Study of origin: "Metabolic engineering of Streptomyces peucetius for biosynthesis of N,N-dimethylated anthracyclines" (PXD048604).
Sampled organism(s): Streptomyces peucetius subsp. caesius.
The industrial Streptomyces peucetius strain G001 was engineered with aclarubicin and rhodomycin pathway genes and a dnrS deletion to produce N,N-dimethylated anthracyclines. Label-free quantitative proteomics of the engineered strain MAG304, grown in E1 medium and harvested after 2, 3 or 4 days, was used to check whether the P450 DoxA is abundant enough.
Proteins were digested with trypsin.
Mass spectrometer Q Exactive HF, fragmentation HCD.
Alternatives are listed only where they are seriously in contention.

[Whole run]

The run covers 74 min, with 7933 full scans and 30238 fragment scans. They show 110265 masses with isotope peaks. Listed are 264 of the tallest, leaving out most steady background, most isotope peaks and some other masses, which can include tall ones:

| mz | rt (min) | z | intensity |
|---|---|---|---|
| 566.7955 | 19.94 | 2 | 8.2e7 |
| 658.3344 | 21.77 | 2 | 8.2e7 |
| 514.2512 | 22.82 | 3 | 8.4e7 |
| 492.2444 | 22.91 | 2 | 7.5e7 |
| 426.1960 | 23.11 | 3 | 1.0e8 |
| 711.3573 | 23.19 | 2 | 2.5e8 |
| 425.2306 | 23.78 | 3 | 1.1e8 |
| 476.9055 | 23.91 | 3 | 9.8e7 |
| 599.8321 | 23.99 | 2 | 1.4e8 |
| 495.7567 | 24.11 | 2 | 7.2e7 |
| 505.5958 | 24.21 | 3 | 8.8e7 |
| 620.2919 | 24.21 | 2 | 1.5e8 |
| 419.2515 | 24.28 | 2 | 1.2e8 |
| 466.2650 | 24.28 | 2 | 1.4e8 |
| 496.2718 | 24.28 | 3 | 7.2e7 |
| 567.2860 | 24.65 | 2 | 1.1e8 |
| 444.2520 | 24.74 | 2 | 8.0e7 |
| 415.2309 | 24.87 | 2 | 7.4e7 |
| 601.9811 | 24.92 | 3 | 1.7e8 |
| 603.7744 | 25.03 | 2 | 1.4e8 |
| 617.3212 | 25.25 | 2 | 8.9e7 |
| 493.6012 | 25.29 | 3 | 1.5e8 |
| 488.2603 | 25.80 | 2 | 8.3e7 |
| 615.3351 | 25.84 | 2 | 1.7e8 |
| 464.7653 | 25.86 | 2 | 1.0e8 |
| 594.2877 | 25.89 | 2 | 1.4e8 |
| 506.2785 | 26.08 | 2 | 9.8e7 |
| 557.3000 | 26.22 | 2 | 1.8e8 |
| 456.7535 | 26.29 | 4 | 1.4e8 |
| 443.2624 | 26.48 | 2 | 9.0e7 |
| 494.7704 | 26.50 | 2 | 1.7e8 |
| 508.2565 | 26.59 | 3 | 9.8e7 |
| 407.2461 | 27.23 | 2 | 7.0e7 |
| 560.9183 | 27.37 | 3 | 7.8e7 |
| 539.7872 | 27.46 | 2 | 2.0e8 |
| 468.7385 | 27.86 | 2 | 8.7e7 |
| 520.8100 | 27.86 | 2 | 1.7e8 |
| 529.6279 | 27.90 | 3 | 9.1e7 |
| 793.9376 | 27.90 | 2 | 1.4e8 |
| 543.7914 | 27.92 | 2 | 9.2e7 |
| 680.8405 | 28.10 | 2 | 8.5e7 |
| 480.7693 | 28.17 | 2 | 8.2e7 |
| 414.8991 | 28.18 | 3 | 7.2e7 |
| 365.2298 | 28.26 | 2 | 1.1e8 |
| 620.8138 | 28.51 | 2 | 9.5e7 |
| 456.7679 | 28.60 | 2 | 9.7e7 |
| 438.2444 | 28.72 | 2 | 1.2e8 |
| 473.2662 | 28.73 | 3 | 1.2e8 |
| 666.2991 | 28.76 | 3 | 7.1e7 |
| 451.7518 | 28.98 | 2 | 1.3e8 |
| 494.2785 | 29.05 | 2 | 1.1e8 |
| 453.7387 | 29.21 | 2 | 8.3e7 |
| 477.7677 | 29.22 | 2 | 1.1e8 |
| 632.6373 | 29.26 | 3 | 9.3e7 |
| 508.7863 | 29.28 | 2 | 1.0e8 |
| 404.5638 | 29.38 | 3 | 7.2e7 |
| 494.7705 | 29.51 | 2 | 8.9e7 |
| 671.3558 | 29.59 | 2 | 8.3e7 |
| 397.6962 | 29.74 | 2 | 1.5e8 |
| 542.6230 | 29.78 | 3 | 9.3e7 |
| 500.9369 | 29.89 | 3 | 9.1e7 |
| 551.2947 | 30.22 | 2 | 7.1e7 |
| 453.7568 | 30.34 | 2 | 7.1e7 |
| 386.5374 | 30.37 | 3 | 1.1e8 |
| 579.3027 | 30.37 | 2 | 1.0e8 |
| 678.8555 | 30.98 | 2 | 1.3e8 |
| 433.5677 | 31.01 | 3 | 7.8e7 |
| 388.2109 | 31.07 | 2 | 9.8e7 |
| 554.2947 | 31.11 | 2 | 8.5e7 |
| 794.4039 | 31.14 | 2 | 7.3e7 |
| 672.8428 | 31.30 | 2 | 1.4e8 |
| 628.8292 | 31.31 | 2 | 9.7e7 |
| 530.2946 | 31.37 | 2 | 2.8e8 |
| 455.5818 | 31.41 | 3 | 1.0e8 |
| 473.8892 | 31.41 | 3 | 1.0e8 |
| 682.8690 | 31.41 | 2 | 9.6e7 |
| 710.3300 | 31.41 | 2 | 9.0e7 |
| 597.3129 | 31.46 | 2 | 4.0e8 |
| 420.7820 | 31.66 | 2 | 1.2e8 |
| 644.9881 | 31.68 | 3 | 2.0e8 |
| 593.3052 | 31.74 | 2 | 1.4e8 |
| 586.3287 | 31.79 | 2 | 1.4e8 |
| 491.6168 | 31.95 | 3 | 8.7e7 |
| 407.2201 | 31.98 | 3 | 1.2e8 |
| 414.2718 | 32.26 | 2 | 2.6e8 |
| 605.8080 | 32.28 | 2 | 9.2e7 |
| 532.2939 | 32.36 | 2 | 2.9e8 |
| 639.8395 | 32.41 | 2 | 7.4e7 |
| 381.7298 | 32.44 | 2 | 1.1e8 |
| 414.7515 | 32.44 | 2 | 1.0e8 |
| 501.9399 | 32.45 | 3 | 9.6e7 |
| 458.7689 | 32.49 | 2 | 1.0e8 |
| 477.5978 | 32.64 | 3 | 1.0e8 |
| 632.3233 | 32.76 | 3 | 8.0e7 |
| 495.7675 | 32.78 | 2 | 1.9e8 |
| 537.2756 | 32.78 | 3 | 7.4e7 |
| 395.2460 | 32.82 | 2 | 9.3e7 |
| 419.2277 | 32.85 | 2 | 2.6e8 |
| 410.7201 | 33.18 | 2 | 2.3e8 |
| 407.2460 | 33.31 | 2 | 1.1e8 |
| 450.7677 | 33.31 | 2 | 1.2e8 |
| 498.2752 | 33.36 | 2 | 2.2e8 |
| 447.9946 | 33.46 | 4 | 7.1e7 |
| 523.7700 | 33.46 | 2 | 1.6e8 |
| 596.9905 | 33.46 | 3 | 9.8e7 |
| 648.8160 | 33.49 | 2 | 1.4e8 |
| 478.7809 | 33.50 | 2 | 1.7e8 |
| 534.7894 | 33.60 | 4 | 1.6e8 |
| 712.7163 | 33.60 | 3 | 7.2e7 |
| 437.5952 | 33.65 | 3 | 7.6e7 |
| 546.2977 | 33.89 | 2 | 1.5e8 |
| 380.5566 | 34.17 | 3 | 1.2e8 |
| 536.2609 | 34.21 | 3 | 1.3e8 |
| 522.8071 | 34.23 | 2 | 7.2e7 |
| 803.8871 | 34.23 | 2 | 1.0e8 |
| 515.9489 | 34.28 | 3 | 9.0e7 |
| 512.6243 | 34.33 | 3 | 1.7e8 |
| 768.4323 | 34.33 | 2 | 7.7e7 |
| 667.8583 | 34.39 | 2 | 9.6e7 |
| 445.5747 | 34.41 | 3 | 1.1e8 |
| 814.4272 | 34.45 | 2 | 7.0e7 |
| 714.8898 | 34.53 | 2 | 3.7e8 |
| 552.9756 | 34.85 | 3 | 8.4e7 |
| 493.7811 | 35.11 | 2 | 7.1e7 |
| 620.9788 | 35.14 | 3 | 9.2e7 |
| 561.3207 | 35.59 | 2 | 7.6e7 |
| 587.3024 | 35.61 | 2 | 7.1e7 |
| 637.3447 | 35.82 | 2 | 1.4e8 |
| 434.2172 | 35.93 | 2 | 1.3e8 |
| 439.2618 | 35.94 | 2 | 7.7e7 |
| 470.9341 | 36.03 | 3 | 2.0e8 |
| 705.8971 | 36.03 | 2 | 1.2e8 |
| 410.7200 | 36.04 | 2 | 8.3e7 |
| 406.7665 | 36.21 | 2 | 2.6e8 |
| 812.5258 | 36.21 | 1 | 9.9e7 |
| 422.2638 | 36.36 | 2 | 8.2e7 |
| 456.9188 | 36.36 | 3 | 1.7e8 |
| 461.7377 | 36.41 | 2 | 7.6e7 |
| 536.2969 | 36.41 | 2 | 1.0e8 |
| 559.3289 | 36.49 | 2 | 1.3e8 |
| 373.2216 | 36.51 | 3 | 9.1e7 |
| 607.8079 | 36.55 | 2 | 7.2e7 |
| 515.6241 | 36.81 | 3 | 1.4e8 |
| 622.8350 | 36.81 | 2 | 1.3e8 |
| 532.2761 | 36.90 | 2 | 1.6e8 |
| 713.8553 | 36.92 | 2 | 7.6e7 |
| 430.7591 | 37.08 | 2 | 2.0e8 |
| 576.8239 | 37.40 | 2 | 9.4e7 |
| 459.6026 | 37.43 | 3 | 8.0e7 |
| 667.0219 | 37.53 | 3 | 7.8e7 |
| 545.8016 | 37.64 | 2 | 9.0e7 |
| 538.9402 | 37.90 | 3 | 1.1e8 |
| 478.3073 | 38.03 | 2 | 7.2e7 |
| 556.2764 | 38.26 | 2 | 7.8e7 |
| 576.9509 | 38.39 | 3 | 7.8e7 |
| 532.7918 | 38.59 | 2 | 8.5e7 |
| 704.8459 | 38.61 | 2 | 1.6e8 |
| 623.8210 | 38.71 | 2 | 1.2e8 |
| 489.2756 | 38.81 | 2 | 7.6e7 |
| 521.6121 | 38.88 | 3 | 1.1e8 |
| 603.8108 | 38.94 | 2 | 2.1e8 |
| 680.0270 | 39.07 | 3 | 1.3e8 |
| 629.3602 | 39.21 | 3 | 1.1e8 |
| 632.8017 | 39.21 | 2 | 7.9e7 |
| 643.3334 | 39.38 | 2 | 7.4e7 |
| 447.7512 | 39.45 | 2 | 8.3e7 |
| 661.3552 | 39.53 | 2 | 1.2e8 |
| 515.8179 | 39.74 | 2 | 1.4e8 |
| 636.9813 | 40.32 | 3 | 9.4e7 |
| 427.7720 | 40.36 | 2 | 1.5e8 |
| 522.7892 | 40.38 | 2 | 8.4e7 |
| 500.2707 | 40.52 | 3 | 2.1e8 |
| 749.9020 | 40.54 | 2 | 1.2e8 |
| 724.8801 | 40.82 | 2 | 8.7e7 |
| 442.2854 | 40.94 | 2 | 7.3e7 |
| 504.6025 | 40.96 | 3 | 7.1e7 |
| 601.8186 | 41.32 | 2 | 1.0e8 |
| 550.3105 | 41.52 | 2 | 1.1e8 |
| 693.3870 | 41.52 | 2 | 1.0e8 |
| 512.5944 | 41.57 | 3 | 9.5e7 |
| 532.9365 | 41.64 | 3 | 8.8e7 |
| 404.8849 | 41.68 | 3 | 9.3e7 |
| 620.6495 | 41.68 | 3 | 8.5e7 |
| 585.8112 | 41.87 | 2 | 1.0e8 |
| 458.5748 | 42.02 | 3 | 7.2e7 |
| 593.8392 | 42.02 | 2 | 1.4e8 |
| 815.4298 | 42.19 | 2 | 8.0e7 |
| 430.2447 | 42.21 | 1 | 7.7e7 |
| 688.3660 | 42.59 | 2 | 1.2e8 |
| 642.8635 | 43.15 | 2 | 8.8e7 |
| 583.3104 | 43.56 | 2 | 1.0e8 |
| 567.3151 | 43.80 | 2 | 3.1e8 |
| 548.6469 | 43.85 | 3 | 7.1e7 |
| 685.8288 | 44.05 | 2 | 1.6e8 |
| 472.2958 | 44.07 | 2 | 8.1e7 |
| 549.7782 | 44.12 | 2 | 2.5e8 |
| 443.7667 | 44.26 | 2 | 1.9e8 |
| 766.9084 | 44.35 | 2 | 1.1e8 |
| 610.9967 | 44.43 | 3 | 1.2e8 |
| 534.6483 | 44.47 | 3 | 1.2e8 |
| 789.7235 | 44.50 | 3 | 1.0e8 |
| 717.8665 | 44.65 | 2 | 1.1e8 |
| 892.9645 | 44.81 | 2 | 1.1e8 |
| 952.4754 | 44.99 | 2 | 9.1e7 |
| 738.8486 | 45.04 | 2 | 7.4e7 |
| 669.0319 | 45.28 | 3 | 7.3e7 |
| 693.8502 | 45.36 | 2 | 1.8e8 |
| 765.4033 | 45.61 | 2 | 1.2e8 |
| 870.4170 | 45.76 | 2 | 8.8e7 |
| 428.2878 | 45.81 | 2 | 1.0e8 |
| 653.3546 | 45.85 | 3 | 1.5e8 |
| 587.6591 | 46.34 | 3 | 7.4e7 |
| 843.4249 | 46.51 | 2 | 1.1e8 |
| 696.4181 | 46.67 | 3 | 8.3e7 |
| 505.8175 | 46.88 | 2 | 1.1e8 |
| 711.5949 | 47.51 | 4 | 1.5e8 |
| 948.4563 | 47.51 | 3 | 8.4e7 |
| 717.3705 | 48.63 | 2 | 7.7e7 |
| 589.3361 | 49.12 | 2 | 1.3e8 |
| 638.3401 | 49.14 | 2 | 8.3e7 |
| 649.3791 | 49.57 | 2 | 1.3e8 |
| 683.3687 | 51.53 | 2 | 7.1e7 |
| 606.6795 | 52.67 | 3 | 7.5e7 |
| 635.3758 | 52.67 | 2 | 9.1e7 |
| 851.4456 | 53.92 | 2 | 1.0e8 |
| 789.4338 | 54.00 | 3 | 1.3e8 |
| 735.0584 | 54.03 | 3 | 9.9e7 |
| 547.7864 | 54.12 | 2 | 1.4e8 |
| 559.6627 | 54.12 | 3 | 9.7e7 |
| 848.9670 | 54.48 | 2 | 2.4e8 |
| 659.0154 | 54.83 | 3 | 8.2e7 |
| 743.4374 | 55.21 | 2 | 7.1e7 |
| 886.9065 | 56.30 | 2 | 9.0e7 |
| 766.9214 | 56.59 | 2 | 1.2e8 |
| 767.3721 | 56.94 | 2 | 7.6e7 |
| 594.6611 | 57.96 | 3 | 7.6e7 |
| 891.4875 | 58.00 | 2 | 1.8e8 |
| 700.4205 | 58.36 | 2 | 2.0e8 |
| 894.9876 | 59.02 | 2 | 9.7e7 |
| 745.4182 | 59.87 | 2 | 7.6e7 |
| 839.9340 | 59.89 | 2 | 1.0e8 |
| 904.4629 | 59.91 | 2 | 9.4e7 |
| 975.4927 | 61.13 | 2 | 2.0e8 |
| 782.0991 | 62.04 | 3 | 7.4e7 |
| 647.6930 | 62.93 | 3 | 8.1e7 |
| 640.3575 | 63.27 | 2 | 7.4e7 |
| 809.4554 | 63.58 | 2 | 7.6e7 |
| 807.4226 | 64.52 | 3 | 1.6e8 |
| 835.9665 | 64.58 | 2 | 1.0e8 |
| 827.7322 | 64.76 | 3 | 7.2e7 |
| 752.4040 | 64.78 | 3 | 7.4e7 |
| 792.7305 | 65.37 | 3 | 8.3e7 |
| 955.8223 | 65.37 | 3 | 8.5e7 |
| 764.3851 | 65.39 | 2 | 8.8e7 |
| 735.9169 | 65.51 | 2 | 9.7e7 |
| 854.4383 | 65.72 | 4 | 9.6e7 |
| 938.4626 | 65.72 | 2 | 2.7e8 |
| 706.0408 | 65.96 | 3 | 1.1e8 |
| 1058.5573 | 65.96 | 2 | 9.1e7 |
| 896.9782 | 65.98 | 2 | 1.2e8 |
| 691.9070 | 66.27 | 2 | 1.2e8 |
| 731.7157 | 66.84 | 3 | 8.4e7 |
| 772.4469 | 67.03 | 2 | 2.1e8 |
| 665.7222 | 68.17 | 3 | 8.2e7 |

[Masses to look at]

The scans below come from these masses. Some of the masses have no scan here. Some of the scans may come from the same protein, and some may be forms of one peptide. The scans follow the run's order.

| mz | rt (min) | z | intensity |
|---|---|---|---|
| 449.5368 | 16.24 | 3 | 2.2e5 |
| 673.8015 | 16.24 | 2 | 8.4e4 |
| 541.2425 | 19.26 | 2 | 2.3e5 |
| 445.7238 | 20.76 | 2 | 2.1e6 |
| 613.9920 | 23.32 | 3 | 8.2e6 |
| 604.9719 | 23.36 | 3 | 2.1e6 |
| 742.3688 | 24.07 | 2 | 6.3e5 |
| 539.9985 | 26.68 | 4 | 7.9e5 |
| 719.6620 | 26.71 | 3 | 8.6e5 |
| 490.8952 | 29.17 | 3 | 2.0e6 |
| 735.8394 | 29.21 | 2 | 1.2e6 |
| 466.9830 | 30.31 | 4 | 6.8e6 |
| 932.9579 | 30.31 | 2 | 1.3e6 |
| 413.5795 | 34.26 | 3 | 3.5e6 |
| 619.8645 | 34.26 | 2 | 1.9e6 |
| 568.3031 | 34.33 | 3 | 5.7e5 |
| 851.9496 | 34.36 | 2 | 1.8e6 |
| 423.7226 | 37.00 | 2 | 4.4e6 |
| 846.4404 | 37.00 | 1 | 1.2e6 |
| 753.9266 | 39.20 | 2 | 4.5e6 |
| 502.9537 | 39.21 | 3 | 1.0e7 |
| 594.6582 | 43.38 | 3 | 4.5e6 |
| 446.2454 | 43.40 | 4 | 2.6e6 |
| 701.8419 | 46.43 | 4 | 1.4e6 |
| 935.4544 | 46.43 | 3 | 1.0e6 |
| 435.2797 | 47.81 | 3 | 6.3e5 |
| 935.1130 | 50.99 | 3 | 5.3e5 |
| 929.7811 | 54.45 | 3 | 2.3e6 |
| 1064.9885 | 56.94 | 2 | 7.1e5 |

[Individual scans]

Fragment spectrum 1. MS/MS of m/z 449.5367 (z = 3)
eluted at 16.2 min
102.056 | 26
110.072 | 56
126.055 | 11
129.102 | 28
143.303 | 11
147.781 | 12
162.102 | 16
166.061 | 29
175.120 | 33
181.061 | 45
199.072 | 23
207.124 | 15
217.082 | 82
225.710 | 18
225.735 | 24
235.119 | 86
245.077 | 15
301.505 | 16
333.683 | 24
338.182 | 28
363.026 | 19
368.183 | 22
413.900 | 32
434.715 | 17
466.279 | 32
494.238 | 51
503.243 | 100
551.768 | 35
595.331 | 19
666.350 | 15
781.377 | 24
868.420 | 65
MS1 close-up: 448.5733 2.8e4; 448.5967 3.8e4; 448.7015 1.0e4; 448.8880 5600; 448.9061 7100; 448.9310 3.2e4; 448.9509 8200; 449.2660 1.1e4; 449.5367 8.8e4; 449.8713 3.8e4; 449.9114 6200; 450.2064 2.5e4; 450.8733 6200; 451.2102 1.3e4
Annotation: y1 175.120, y2 338.182, y3 466.279, y4 595.331, y5 666.350, y5(2+) 333.683, y6 781.377, y7 868.420, y7(2+) 434.715, y8(2+) 503.243, y9(2+) 551.768, y9(3+) 368.183, b2 245.077, y8-H2O(2+) 494.238, a2 217.082, PH-CO internal 207.124, PH internal 235.119, imm. E 102.056, imm. H 110.072
Match: DEPHSDAEKYR
Confidence: 99%
From: Depupylase/deamidase Dop (dop, A0ABY6IHC8)

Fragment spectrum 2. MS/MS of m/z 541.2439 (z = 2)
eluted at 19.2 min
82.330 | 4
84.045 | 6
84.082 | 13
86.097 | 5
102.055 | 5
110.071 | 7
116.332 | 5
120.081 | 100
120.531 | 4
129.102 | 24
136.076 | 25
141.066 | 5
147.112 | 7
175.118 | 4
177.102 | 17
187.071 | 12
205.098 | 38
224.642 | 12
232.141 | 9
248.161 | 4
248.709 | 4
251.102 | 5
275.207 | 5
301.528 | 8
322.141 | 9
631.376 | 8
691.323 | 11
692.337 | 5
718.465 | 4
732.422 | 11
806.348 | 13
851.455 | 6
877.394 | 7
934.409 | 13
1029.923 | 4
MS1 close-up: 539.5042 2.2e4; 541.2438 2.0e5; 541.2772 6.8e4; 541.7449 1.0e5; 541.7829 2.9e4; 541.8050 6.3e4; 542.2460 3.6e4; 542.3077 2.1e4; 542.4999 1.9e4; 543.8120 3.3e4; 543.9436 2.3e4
Annotation: y1 147.112, y2 248.161, y6 691.323, y7 806.348, y8 877.394, y9 934.409, b2 205.098, y1-H2O 129.102, a2 177.102, AD internal 187.071, imm. E-H2O 84.045, imm. K-NH3 84.082, imm. E 102.055, imm. F 120.081
Match: FGADADEQTK
Confidence: 99%
From: Depupylase/deamidase Dop (dop, A0ABY6IHC8)

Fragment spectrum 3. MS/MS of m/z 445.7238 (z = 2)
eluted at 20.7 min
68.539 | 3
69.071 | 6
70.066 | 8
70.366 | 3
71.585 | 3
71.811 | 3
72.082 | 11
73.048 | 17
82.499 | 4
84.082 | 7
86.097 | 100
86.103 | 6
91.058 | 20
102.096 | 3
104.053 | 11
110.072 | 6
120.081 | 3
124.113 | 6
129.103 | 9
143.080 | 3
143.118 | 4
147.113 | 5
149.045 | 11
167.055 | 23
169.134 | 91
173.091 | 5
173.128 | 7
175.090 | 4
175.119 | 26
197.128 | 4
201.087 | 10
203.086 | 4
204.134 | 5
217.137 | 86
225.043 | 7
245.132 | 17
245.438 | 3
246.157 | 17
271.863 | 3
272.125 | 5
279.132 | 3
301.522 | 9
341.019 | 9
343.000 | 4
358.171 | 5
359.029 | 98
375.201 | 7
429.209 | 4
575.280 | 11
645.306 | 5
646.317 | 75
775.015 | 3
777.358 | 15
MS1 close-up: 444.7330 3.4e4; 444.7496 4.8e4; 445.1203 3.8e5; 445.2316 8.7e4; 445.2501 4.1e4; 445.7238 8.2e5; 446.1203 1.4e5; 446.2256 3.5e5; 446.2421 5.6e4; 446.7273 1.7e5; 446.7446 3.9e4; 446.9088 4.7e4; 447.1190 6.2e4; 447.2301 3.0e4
Annotation: y1 175.119, y3 375.201, y5 575.280, y6 646.317, y7 777.358, b2 245.132, y3-NH3 358.171, y4-NH3 429.209, a2 217.137, AA internal 143.080, AE-CO internal 173.091, MA-CO internal 175.090, AE internal 201.087, MA internal 203.086, AEA internal 272.125, imm. L/I 86.097, imm. M 104.053
Match: IMAEAAER
Confidence: 98%
From: Depupylase/deamidase Dop (dop, A0ABY6IHC8)

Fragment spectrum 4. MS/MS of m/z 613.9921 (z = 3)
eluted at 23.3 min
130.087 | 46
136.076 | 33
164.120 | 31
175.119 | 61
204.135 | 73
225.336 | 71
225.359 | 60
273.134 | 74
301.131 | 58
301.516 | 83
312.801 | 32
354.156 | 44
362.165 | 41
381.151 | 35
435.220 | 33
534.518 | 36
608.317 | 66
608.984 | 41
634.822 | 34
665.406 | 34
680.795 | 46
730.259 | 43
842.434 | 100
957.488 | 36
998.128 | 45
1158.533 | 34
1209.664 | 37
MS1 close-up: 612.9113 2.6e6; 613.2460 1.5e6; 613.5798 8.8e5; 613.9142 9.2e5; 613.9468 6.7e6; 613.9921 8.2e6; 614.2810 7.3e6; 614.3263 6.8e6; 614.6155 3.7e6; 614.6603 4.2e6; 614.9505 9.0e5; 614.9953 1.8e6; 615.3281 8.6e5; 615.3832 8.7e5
Annotation: -
Match: unassigned

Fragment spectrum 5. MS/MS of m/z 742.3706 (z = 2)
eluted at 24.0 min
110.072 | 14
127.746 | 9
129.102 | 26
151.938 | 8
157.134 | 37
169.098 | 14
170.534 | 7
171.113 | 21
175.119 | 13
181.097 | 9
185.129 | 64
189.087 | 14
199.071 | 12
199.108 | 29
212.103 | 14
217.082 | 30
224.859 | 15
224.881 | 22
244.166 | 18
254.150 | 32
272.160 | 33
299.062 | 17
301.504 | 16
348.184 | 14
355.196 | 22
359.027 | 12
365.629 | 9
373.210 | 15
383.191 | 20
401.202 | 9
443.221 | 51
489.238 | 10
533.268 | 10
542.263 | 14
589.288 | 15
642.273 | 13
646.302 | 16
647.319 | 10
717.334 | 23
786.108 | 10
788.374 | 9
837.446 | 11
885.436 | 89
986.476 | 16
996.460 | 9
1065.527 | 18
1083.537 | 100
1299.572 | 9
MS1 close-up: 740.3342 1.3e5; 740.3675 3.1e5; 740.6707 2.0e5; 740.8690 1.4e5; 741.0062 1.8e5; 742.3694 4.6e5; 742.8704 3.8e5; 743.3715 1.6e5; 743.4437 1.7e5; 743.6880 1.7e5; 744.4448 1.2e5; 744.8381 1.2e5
Annotation: y2 244.166, y3 373.210, y5 589.288, y6 646.302, y7 717.334, y8 788.374, y9 885.436, y9(2+) 443.221, y10 986.476, y11 1083.537, y11(2+) 542.263, b2 185.129, b3 272.160, b4 401.202, y1-H2O 129.102, y3-H2O 355.196, y11-H2O 1065.527, y11-H2O(2+) 533.268, b3-H2O 254.150, b4-H2O 383.191, a2 157.134, PA internal 169.098, PT-CO internal 171.113, PT-H2O internal 181.097, SE-CO internal 189.087, SE-H2O internal 199.071, PT internal 199.108, SE internal 217.082
Match: LASEPTPAAGTDEPK
Confidence: 99%

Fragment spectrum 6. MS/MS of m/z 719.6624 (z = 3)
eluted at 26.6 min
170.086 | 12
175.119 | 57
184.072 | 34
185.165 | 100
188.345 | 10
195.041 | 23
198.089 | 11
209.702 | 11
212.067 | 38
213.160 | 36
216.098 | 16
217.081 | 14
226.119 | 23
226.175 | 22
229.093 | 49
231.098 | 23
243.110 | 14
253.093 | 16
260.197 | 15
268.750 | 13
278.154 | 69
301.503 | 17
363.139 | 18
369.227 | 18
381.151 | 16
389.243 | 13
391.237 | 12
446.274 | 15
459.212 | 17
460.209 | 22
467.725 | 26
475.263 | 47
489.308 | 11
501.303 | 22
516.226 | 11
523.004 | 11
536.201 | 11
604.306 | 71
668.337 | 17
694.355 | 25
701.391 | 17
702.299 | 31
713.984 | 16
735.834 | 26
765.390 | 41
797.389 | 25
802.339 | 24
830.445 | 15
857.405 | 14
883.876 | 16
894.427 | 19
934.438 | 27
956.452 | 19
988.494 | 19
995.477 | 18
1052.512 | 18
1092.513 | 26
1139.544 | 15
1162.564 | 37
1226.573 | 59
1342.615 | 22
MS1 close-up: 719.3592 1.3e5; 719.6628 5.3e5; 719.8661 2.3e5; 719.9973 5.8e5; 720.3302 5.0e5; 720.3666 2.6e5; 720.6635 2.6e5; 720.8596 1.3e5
Annotation: y2 278.154, y3 391.237, y5 668.337, y6 797.389, y7 934.438, y7(2+) 467.725, y9 1092.513, y11 1342.615, y13(2+) 735.834, b2 229.093, b15(2+) 802.339, b16(2+) 883.876, y7-NH3(2+) 459.212, b2-NH3 212.067, p-NH3(3+) 713.984, GAS-H2O internal 198.089, GAS internal 216.098, HEN-H2O internal 363.139, HEN internal 381.151
Match: NNTDNKGASYGTHENYLMK
Confidence: 99%
From: Depupylase/deamidase Dop (dop, A0ABY6IHC8)

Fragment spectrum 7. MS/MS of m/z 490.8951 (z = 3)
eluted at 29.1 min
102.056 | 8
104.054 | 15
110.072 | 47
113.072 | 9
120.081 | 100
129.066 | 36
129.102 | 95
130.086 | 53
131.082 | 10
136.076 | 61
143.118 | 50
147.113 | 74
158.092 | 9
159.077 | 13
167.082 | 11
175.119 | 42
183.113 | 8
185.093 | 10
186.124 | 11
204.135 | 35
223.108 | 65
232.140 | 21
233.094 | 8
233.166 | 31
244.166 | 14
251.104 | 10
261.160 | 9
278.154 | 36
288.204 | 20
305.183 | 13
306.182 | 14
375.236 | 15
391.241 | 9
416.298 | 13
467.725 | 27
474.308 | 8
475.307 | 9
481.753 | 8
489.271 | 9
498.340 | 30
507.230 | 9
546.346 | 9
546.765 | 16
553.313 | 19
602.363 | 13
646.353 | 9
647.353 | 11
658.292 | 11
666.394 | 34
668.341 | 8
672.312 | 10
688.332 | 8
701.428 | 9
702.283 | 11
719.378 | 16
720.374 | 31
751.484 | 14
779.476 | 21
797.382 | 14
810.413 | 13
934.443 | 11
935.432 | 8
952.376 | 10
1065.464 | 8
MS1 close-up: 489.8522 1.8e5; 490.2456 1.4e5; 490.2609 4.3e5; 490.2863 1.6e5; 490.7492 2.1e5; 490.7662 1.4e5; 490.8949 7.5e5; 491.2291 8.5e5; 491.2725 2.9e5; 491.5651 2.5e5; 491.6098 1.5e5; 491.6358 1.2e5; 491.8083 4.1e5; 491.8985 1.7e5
Relative to scan 6, the neutral mass is about 686.30 Da lighter. Recurring here: that scan's y2, y3, y5, y6, y7 and y7(2+).
Annotation: y1 147.113, y2 278.154, y3 391.241, y5 668.341, y6 797.382, y7 934.443, y7(2+) 467.725, y9(2+) 546.765, b2 129.066, y1-H2O 129.102, y1-NH3 130.086, imm. E 102.056, imm. M 104.054, imm. H 110.072, imm. Y 136.076
Match: GASYGTHENYLMK
Confidence: 99%
From: Depupylase/deamidase Dop (dop, A0ABY6IHC8)

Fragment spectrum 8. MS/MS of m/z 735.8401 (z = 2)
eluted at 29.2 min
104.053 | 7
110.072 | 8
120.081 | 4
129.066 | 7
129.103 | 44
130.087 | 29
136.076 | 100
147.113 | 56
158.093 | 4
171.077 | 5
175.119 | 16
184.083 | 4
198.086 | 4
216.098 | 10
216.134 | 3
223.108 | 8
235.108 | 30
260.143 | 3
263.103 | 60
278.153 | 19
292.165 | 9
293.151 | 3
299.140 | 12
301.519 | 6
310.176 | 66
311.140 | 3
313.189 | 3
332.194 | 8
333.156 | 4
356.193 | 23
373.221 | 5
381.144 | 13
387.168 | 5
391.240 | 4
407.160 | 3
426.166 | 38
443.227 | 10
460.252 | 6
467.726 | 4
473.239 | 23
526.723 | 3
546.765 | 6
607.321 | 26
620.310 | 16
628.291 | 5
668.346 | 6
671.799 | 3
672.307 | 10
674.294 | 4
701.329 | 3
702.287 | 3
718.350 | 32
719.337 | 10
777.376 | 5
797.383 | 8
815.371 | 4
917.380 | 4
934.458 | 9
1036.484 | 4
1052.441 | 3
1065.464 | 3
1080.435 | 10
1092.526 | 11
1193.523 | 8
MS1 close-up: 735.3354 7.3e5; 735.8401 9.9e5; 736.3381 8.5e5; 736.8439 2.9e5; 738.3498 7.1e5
The same neutral mass as scan 7, at another charge and at about the same time. Recurring here: that scan's y1, y2, y3, y5, y6, y7, y7(2+) and y9(2+).
Annotation: y1 147.113, y2 278.153, y3 391.240, y5 668.346, y6 797.383, y7 934.458, y7(2+) 467.726, y9 1092.526, y9(2+) 546.765, y10(2+) 628.291, y11(2+) 671.799, b2 129.066, b3 216.098, b7 674.294, b9 917.380, b10 1080.435, b11 1193.523, y1-H2O 129.103, y1-NH3 130.087, y2-H2O 260.143, b3-H2O 198.086, a10 1052.441, ENY internal 407.160, imm. M 104.053, imm. H 110.072, imm. Y 136.076
Match: GASYGTHENYLMK
Confidence: 99%
From: Depupylase/deamidase Dop (dop, A0ABY6IHC8)

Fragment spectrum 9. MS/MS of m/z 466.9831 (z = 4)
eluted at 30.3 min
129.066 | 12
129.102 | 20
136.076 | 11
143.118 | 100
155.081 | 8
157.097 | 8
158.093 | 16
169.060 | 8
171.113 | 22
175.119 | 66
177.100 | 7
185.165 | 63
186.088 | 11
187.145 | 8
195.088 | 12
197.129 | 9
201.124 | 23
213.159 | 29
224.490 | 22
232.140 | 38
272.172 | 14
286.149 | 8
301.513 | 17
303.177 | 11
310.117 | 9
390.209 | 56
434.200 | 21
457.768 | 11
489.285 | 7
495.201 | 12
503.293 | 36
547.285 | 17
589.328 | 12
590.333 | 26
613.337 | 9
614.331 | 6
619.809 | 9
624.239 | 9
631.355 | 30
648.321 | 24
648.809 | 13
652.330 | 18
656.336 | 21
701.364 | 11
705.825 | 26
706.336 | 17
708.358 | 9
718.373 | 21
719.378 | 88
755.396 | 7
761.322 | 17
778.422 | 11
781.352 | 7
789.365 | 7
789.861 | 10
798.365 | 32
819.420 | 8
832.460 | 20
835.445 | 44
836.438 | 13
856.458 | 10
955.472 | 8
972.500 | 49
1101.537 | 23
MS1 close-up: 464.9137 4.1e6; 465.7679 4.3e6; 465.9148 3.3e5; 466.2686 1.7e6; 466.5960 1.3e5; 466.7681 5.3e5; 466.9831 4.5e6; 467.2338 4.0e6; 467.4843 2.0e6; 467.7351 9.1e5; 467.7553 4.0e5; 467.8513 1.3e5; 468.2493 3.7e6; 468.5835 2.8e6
Annotation: y1 175.119, y2 303.177, y3 390.209, y4 503.293, y5 631.355, y6 778.422, y7 835.445, y8 972.500, y9 1101.537, y10(2+) 619.809, y11(2+) 648.321, y12(2+) 705.825, y14(2+) 798.365, b2 157.097, y1-NH3 158.093, y2-NH3 286.149, y5-H2O 613.337, y5-NH3 614.331, y8-NH3 955.472, y14-H2O(2+) 789.365, y14-NH3(2+) 789.861, a2 129.102, DGH internal 310.117
Match: VGIGQDGHEHGFQLSQR
Confidence: 50%
Runners-up: VGIGQDGHEHGFQISQR [50%]
From: Depupylase/deamidase Dop (dop, A0ABY6IHC8)

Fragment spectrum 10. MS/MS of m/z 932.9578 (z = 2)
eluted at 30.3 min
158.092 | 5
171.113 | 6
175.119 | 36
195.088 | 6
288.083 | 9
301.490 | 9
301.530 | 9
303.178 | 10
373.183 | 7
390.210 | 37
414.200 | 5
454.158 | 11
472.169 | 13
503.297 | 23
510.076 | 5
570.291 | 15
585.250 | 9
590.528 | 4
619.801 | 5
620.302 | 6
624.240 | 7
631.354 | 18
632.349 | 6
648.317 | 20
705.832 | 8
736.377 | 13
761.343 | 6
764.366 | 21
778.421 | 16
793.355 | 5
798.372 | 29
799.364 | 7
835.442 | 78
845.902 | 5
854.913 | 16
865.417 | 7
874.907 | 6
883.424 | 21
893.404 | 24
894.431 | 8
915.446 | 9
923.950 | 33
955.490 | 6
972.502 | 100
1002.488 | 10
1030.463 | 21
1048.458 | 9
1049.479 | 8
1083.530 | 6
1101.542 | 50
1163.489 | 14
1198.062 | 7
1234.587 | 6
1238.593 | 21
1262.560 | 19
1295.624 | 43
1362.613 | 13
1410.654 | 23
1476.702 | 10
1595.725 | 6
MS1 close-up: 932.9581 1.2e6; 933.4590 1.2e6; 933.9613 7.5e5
Annotation: y1 175.119, y2 303.178, y3 390.210, y4 503.297, y5 631.354, y6 778.421, y7 835.442, y8 972.502, y9 1101.542, y10 1238.593, y10(2+) 619.801, y11 1295.624, y11(2+) 648.317, y12 1410.654, y12(2+) 705.832, y14 1595.725, y14(2+) 798.372, y15(2+) 854.913, y16(2+) 883.424, b6 570.291, b8 764.366, b9 893.404, b10 1030.463, b13 1362.613, b16(2+) 845.902, y1-NH3 158.092, y3-NH3 373.183, y9-H2O 1083.530, y13-NH3(2+) 761.343, y16-NH3(2+) 874.907, a8 736.377, a9 865.417, p-H2O(2+) 923.950, GI internal 171.113, GH internal 195.088, IGQD internal 414.200, y10(2+)+i 620.302
Match: VGIGQDGHEHGFQLSQR
Confidence: 50%
Runners-up: VGIGQDGHEHGFQISQR [50%]
From: Depupylase/deamidase Dop (dop, A0ABY6IHC8)

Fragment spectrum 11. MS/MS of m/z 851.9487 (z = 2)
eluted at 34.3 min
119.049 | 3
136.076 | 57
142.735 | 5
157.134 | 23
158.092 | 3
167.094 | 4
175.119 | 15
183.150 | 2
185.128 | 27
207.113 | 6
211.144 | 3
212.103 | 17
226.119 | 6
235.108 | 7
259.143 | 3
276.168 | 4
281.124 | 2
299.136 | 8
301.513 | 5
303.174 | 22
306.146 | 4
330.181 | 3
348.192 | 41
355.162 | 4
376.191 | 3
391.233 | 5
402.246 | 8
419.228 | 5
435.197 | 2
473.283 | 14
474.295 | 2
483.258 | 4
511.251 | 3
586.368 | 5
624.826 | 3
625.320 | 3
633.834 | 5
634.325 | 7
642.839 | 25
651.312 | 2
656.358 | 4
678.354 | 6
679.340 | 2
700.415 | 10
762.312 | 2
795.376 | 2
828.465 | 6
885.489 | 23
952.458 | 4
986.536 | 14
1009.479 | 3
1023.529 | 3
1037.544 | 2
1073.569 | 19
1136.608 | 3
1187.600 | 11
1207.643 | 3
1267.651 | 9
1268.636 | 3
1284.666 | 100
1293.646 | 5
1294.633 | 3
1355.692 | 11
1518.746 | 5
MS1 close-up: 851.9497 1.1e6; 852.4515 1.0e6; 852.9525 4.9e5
Annotation: y1 175.119, y2 303.174, y3 402.246, y4 473.283, y5 586.368, y6 700.415, y7 828.465, y8 885.489, y9 986.536, y10 1073.569, y12 1284.666, y12(2+) 642.839, y13 1355.692, y13(2+) 678.354, b2 185.128, b3 348.192, b4 419.228, y1-NH3 158.092, y12-H2O(2+) 633.834, y12-NH3(2+) 634.325, b3-H2O 330.181, a2 157.134, a4 391.233, YA-CO internal 207.113, PN internal 212.103, YA internal 235.108, PNS-H2O internal 281.124, PNS internal 299.136, imm. Y 136.076
Match: AIYAPNSTGQNLAVQR
Confidence: 99%

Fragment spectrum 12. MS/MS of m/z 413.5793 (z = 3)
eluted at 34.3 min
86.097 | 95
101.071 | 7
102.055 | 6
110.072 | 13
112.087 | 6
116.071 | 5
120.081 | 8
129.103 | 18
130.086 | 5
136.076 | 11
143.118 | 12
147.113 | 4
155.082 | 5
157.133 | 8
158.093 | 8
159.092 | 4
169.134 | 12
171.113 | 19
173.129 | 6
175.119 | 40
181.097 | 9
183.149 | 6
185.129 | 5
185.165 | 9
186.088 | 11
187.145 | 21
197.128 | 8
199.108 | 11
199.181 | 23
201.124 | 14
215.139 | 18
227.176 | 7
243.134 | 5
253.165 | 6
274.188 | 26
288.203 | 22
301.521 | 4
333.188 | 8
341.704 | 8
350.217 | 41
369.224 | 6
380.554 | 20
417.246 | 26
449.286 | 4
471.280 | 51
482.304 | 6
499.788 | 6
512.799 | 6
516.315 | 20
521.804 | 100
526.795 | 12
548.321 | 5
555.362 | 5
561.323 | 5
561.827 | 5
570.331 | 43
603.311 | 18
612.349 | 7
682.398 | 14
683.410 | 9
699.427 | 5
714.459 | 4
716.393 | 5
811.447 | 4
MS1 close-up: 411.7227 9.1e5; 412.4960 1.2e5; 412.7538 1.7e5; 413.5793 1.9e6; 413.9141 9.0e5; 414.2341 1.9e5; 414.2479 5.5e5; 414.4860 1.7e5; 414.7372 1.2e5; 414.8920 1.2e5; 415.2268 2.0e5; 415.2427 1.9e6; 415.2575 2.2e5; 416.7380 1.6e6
Annotation: y1 175.119, y3 333.188, y6 699.427, y6(2+) 350.217, y8(2+) 471.280, y9(2+) 521.804, y10(2+) 570.331, y10(3+) 380.554, b2 197.128, y1-NH3 158.093, y6-NH3 682.398, y6-NH3(2+) 341.704, y7-NH3 811.447, y9-H2O(2+) 512.799, y10-H2O(2+) 561.323, a2 169.134, PT-CO internal 171.113, PT-H2O internal 181.097, TL-CO internal 187.145, PT internal 199.108, TL internal 215.139, LE internal 243.134, imm. L/I 86.097, imm. E 102.055, imm. R-NH3 112.087, y10-H2O(2+)+i 561.827
Match: VPTLEPLRGTR
Confidence: 99%
From: Depupylase/deamidase Dop (dop, A0ABY6IHC8)

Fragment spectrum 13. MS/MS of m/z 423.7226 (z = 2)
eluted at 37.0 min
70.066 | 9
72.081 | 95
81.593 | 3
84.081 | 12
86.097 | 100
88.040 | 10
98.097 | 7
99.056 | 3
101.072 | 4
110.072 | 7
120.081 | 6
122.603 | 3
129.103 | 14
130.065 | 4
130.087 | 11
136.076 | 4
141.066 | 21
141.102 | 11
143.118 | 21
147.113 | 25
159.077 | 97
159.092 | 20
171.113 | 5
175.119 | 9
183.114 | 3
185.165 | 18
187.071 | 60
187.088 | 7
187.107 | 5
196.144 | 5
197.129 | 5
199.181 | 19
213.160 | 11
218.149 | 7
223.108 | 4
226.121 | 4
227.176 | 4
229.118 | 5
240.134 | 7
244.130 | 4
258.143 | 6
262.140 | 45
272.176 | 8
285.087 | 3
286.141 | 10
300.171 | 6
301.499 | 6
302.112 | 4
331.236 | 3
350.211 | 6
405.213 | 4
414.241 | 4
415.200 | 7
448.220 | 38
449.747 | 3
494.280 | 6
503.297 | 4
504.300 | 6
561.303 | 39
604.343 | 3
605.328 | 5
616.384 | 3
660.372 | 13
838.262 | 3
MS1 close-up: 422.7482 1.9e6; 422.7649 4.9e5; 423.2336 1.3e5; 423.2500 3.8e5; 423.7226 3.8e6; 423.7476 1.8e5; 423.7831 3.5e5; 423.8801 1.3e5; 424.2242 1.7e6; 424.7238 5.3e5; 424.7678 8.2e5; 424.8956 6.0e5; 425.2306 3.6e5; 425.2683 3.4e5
Annotation: y1 147.113, y2 262.140, y3 448.220, y4 561.303, y5 660.372, b2 187.071, b3 286.141, y1-H2O 129.103, y1-NH3 130.087, y2-H2O 244.130, a1 88.040, a2 159.077, a3 258.143, AV-CO internal 143.118, AV internal 171.113, VL-CO internal 185.165, VL internal 213.160, LW-CO internal 272.176, LW internal 300.171, WD internal 302.112, LWD internal 415.200, imm. V 72.081, imm. K-NH3 84.081, imm. L/I 86.097, imm. W 159.092
Match: DAVLWDK
Confidence: 99%
From: Depupylase/deamidase Dop (dop, A0ABY6IHC8)

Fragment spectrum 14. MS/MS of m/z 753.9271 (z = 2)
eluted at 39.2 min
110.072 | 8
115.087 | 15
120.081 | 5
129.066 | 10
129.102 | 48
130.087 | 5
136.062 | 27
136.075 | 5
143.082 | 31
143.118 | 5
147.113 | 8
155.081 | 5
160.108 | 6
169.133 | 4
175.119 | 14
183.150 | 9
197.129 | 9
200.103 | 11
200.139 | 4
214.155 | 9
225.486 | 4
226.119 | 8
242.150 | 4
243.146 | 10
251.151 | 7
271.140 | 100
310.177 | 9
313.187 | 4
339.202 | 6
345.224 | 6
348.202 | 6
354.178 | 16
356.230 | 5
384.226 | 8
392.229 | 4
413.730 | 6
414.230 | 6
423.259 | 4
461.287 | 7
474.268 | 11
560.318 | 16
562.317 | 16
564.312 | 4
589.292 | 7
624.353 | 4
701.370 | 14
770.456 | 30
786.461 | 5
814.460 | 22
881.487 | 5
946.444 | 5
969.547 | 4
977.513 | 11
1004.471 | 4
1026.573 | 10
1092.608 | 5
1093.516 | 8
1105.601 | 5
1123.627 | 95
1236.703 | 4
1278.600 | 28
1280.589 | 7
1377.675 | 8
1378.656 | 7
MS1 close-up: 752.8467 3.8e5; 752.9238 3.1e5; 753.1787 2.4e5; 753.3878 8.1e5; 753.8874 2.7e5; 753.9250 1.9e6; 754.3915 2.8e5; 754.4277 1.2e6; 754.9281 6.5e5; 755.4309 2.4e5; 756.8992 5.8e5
Annotation: y1 147.113, y2 310.177, y3 423.259, y4 560.318, y6 770.456, y8 969.547, y9 1026.573, y10 1123.627, y10(2+) 562.317, y11 1236.703, b2 143.082, b3 271.140, b4 384.226, y1-H2O 129.102, y1-NH3 130.087, y7-NH3 881.487, a2 115.087, a3 243.146, a4 356.230, GA internal 129.066, PG internal 155.081, AQ internal 200.103, QL-CO internal 214.155, QP internal 226.119, QL internal 242.150, IH internal 251.151, AQL internal 313.187, QLP internal 339.202, PIH internal 348.202, PGAQ internal 354.178, PIHL internal 461.287, PGAQPI internal 564.312, PIHLY internal 624.353, imm. H 110.072, imm. Y 136.075
Match: AAQLPGAQPIHLYK
Confidence: 99%
From: Depupylase/deamidase Dop (dop, A0ABY6IHC8)

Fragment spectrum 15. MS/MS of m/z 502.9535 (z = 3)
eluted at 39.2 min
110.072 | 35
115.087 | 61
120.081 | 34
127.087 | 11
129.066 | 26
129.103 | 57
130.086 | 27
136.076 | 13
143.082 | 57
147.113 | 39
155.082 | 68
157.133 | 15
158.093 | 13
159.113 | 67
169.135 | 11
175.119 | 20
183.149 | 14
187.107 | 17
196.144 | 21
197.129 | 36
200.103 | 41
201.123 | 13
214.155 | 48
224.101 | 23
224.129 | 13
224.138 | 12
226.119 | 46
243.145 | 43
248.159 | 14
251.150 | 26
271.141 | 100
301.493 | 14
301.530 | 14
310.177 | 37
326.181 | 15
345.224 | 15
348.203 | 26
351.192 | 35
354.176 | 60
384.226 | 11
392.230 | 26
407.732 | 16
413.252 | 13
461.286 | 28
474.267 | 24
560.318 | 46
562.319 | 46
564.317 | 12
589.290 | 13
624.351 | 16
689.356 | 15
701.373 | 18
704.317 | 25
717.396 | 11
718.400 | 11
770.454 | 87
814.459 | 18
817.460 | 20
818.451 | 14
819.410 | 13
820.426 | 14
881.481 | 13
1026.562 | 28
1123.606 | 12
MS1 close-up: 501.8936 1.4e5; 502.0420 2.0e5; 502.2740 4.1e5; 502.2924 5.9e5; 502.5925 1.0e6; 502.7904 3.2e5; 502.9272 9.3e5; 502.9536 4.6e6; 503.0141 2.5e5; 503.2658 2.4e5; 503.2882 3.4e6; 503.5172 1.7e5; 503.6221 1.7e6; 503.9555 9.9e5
Same neutral mass as scan 14, at another charge and at about the same time. The peaks in common include scan 14's b4, y1, y2, y4, y6, y9, y10 and y10(2+).
Annotation: y1 147.113, y2 310.177, y4 560.318, y6 770.454, y9 1026.562, y10 1123.606, y10(2+) 562.319, y13(2+) 718.400, b2 143.082, b3 271.141, b4 384.226, y1-H2O 129.103, y1-NH3 130.086, y7-NH3 881.481, a2 115.087, a3 243.145, PGA internal 226.119, PIH internal 348.203, PGAQ internal 354.176, PIHL internal 461.286, PGAQPI internal 564.317, PIHLY internal 624.351, imm. H 110.072, imm. Y 136.076
Match: AAQLPGAQPIHLYK
Confidence: 99%
From: Depupylase/deamidase Dop (dop, A0ABY6IHC8)

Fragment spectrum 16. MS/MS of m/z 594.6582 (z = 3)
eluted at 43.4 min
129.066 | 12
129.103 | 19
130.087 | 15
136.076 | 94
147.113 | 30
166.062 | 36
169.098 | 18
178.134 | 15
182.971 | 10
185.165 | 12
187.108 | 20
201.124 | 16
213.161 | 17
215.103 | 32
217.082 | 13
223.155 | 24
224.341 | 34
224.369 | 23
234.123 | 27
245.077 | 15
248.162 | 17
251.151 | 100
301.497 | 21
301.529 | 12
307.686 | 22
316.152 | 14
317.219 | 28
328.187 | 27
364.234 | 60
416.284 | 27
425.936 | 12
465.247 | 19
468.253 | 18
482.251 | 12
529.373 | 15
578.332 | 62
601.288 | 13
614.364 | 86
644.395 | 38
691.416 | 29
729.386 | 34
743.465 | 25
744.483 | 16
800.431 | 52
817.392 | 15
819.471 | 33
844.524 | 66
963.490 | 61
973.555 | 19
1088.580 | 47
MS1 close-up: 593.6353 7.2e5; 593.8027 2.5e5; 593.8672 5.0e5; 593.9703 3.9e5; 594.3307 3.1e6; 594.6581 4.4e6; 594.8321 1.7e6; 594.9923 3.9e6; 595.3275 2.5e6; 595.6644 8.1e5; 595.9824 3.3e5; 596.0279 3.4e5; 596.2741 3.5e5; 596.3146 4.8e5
Annotation: y1 147.113, y5 614.364, y5(2+) 307.686, y6 729.386, y7 800.431, y8 963.490, y8(2+) 482.251, b2 251.151, b3 364.234, b5 578.332, b6 691.416, b7 819.471, y1-H2O 129.103, y1-NH3 130.087, a2 223.155, LV-CO internal 185.165, VD-CO internal 187.108, LV internal 213.161, VD internal 215.103, LVD internal 328.187, HLVD internal 465.247, imm. Y 136.076
Match: LHLVDLQYADVRPDK
Confidence: 99%
From: Depupylase/deamidase Dop (dop, A0ABY6IHC8)

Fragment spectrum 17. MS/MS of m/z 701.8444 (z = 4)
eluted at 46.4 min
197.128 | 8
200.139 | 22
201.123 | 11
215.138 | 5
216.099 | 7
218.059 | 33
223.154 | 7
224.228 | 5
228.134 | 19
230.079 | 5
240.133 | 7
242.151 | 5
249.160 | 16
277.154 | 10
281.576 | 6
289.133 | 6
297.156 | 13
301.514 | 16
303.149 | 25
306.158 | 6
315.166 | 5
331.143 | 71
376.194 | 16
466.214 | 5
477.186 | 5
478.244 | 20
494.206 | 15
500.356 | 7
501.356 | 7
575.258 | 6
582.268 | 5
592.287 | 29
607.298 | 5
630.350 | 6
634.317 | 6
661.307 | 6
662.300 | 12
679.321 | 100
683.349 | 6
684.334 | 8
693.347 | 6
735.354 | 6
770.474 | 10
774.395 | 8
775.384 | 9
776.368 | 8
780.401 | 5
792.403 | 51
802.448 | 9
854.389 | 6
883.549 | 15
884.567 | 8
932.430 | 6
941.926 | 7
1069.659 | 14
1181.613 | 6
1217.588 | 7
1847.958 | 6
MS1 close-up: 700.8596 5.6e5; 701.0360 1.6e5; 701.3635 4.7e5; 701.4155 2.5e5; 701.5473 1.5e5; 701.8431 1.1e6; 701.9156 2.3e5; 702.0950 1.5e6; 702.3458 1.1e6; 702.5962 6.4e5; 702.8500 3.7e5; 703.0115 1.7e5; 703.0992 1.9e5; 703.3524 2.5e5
Annotation: y2 306.158, y4 478.244, y5 592.287, y6 679.321, y7 792.403, b2 218.059, b3 331.143, b4 494.206, b6 735.354, b22(3+) 776.368, y2-NH3 289.133, y5-NH3 575.258, y6-H2O 661.307, y7-H2O 774.395, b9-H2O 932.430, b18-NH3(2+) 941.926, a3 303.149, a4 466.214, IT-H2O internal 197.128, SL internal 201.123, IT internal 215.138, NT internal 216.099, LQ internal 242.151, IY-CO internal 249.160, IY internal 277.154, LSN-H2O internal 297.156, LSN internal 315.166
Match: C(cam)GIYLQGGTEHTHGITSSLLSNTAMR
Confidence: 90%

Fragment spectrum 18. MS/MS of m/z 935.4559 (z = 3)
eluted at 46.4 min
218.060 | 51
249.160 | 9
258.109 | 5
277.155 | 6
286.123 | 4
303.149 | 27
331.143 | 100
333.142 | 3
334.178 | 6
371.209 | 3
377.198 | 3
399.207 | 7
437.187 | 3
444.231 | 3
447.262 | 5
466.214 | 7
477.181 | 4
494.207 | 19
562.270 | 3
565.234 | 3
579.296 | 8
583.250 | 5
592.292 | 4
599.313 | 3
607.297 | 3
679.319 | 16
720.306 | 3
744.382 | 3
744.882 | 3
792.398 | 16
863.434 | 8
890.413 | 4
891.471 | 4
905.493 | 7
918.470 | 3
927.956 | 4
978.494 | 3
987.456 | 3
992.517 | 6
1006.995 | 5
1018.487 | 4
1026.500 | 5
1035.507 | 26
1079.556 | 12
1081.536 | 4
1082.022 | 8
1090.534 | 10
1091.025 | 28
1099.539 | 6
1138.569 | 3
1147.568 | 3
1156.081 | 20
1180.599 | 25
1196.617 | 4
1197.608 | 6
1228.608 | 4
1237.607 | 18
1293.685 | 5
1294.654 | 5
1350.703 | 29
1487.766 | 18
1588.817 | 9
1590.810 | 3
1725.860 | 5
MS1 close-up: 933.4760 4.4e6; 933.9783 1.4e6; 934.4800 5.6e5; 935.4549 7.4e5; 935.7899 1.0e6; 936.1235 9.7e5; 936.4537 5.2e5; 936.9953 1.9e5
The same neutral mass as scan 17, at another charge and at about the same time. Shared peaks include that scan's b2, b3, b4, y5, y6 and y7.
Annotation: y3 377.198, y5 592.292, y6 679.319, y7 792.398, y8 905.493, y9 992.517, y10 1079.556, y11 1180.599, y12 1293.685, y13 1350.703, y14 1487.766, y14(2+) 744.382, y15 1588.817, y16 1725.860, y16(2+) 863.434, y17(2+) 927.956, y18(2+) 978.494, y20(2+) 1035.507, y21(2+) 1099.539, y22(2+) 1156.081, y23(2+) 1237.607, b2 218.060, b3 331.143, b4 494.207, b5 607.297, b19(2+) 1006.995, y20-H2O(2+) 1026.500, y21-H2O(2+) 1090.534, y21-NH3(2+) 1091.025, y22-NH3(2+) 1147.568, y23-H2O(2+) 1228.608, a3 303.149, a4 466.214, a5 579.296, IY-CO internal 249.160, IY internal 277.155, GIY internal 334.178, GIYL internal 447.262, y14(2+)+i 744.882
Match: C(cam)GIYLQGGTEHTHGITSSLLSNTAMR
Confidence: 99%

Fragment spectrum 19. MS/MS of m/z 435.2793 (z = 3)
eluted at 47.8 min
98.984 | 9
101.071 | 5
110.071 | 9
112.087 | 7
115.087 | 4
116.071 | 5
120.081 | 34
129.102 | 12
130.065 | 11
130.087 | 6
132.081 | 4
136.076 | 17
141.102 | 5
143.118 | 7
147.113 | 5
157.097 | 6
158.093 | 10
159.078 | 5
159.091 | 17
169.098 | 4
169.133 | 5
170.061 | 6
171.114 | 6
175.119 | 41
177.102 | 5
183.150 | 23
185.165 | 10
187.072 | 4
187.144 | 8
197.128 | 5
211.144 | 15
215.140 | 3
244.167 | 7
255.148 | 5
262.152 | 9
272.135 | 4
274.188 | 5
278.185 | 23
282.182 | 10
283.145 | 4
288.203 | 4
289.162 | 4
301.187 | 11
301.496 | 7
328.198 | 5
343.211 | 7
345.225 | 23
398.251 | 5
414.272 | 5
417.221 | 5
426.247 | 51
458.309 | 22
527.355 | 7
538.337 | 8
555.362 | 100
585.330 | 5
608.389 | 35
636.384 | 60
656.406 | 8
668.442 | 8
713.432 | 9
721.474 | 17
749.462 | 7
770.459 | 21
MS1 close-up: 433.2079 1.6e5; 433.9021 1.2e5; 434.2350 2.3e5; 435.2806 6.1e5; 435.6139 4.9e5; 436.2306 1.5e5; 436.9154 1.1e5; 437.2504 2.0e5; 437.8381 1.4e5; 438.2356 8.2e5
Annotation: y1 175.119, y2 274.188, y3 345.225, y4 458.309, y5 555.362, y5(2+) 278.185, y6 668.442, b4 426.247, b5(2+) 262.152, b6 636.384, b7 749.462, y1-NH3 158.093, y3-NH3 328.198, y5-NH3 538.337, a4 398.251, a6 608.389, a7 721.474, PA-CO internal 141.102, AV-CO internal 143.118, PA internal 169.098, AV internal 171.114, PL-CO internal 183.150, PL internal 211.144, APL internal 282.182, imm. R-NH3 112.087
Match: RTPAPLLPLAVR
Confidence: 99%
From: Alpha/beta hydrolase (OGH68_08035, A0ABY6I634)

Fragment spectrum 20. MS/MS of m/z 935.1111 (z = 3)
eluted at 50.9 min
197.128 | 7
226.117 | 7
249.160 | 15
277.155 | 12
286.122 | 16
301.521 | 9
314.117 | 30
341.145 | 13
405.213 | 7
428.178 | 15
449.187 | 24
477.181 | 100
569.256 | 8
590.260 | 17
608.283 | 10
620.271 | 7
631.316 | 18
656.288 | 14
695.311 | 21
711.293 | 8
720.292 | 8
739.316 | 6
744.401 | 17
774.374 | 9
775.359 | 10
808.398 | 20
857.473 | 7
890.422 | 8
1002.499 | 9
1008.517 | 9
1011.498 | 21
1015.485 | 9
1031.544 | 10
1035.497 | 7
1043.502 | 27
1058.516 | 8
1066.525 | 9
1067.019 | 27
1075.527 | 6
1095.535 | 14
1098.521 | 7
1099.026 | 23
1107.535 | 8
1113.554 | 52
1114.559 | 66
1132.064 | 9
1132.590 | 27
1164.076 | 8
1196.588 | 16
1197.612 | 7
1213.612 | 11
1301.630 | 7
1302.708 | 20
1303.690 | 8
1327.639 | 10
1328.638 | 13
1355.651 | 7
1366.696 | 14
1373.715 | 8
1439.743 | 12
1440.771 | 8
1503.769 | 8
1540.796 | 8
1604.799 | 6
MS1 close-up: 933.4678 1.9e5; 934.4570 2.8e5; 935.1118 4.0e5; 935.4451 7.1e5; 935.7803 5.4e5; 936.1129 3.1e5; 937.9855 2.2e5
Annotation: y5 608.283, y6 695.311, y7 808.398, y9 1008.517, y10 1095.535, y11 1196.588, y13 1366.696, y14 1503.769, y15 1604.799, y20(2+) 1043.502, y21(2+) 1107.535, y22(2+) 1164.076, b3 314.117, b4 477.181, b5 590.260, b7 775.359, b21(2+) 1098.521, y6-CH4SO 631.316, y7-CH4SO 744.401, y10-CH4SO 1031.544, y11-CH4SO 1132.590, y13-CH4SO 1302.708, y20-CH4SO(2+) 1011.498, y21-CH4SO(2+) 1075.527, y21-NH3(2+) 1099.026, b14-NH3(2+) 739.316, a3 286.122, a4 449.187, YLQ internal 405.213
Match: C(pyrocam)GIYLQGGTEHTHGITSSLLSNTAM(ox)R
Confidence: 70%
Runners-up: something else [30%]

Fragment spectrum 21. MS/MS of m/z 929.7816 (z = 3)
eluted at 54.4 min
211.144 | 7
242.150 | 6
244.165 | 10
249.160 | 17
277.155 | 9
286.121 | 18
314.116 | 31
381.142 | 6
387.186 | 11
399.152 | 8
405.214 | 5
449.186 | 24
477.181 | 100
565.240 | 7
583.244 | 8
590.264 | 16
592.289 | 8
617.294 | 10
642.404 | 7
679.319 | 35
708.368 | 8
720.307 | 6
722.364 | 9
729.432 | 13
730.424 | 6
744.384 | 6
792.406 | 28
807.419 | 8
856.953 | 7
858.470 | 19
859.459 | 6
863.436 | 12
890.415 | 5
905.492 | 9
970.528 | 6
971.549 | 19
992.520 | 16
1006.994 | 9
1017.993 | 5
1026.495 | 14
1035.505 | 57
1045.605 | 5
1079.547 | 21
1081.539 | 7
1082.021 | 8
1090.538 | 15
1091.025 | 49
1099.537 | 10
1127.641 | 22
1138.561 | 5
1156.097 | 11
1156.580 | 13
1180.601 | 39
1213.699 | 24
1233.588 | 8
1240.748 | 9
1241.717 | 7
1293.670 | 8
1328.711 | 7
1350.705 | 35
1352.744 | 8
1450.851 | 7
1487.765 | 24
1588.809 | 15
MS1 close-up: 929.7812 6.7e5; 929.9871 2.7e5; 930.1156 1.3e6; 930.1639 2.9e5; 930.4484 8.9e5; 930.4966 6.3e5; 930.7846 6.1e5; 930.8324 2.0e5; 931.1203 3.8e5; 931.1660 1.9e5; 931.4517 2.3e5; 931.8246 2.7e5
Compared with scan 18, the neutral mass is about 17.02 Da lighter. The peaks in common include scan 18's y12, y13, y14, y14(2+), y15, y16(2+), y20(2+) and y21(2+). Moved by the same mass: that scan's b3 to 314.116, b4 to 477.181, b5 to 590.264.
Annotation: y5 592.289, y6 679.319, y7 792.406, y8 905.492, y9 992.520, y10 1079.547, y11 1180.601, y12 1293.670, y13 1350.705, y14 1487.765, y14(2+) 744.384, y15 1588.809, y16(2+) 863.436, y19(2+) 1006.994, y20(2+) 1035.505, y21(2+) 1099.537, b3 314.116, b4 477.181, b5 590.264, y20-H2O(2+) 1026.495, y21-H2O(2+) 1090.538, y21-NH3(2+) 1091.025, a3 286.121, a4 449.186, LQ internal 242.150, IY-CO internal 249.160, IY internal 277.155, YLQ internal 405.214
Match: C(pyrocam)GIYLQGGTEHTHGITSSLLSNTAMR
Confidence: 70%
Runners-up: something else [30%]

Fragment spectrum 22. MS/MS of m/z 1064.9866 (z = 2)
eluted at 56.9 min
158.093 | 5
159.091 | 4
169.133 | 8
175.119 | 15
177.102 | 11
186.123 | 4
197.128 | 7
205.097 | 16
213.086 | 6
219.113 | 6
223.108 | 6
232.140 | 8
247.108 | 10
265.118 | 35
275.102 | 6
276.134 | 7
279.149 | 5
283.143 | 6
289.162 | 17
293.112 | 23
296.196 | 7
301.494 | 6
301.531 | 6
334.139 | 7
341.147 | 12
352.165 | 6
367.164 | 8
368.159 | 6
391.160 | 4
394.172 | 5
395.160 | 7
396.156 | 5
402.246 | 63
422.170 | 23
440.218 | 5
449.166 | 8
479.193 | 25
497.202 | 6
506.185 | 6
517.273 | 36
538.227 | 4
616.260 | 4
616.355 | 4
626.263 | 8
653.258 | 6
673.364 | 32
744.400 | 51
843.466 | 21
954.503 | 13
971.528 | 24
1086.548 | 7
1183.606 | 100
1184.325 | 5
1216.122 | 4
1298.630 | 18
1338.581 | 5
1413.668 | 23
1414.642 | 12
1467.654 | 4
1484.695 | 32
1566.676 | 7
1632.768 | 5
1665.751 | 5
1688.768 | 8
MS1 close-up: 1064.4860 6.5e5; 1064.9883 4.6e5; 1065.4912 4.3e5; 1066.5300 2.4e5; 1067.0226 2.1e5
Annotation: -
Match: unidentified

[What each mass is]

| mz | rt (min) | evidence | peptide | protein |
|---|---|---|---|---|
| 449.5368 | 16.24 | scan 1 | DEPHSDAEKYR | dop |
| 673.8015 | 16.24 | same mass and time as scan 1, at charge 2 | DEPHSDAEKYR | dop |
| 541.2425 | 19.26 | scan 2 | FGADADEQTK | dop |
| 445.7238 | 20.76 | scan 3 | IMAEAAER | dop |
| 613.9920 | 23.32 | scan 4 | unlabelled | - |
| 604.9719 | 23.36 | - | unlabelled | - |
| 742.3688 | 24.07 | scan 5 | LASEPTPAAGTDEPK | - |
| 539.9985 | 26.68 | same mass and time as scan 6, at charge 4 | NNTDNKGASYGTHENYLMK | dop |
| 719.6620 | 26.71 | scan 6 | NNTDNKGASYGTHENYLMK | dop |
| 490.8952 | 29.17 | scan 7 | GASYGTHENYLMK | dop |
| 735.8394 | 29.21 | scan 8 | GASYGTHENYLMK | dop |
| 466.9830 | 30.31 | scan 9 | VGIGQDGHEHGFQLSQR (I or L uncertain) | dop |
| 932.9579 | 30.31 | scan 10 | VGIGQDGHEHGFQLSQR (I or L uncertain) | dop |
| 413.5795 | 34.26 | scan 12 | VPTLEPLRGTR | dop |
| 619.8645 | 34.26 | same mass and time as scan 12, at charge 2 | VPTLEPLRGTR | dop |
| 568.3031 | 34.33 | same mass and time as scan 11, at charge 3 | AIYAPNSTGQNLAVQR | - |
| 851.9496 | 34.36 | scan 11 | AIYAPNSTGQNLAVQR | - |
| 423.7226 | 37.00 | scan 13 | DAVLWDK | dop |
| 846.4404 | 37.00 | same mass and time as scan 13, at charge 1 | DAVLWDK | dop |
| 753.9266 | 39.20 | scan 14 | AAQLPGAQPIHLYK | dop |
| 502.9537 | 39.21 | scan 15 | AAQLPGAQPIHLYK | dop |
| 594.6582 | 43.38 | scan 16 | LHLVDLQYADVRPDK | dop |
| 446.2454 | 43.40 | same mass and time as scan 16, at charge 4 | LHLVDLQYADVRPDK | dop |
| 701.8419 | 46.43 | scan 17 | C(cam)GIYLQGGTEHTHGITSSLLSNTAMR | - |
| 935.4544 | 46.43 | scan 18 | C(cam)GIYLQGGTEHTHGITSSLLSNTAMR | - |
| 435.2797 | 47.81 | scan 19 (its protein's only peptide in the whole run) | RTPAPLLPLAVR | Alpha/beta hydrolase (A0ABY6I634) (rests on one peptide) |
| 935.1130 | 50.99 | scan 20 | C(pyrocam)GIYLQGGTEHTHGITSSLLSNTAM(ox)R (uncertain) | - |
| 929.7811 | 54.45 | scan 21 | C(pyrocam)GIYLQGGTEHTHGITSSLLSNTAMR (uncertain) | - |
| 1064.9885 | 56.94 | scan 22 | unlabelled | - |

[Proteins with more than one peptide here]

- Scans 1, 2, 3, 6, 7, 8, 9, 10, 12, 13, 14, 15 and 16: 10 peptides of Depupylase/deamidase Dop (dop, A0ABY6IHC8). These scans cover residues 105-111, 116-156, 184-200, 223-233, 323-332, 381-395 and 464-474 of its 497 residues.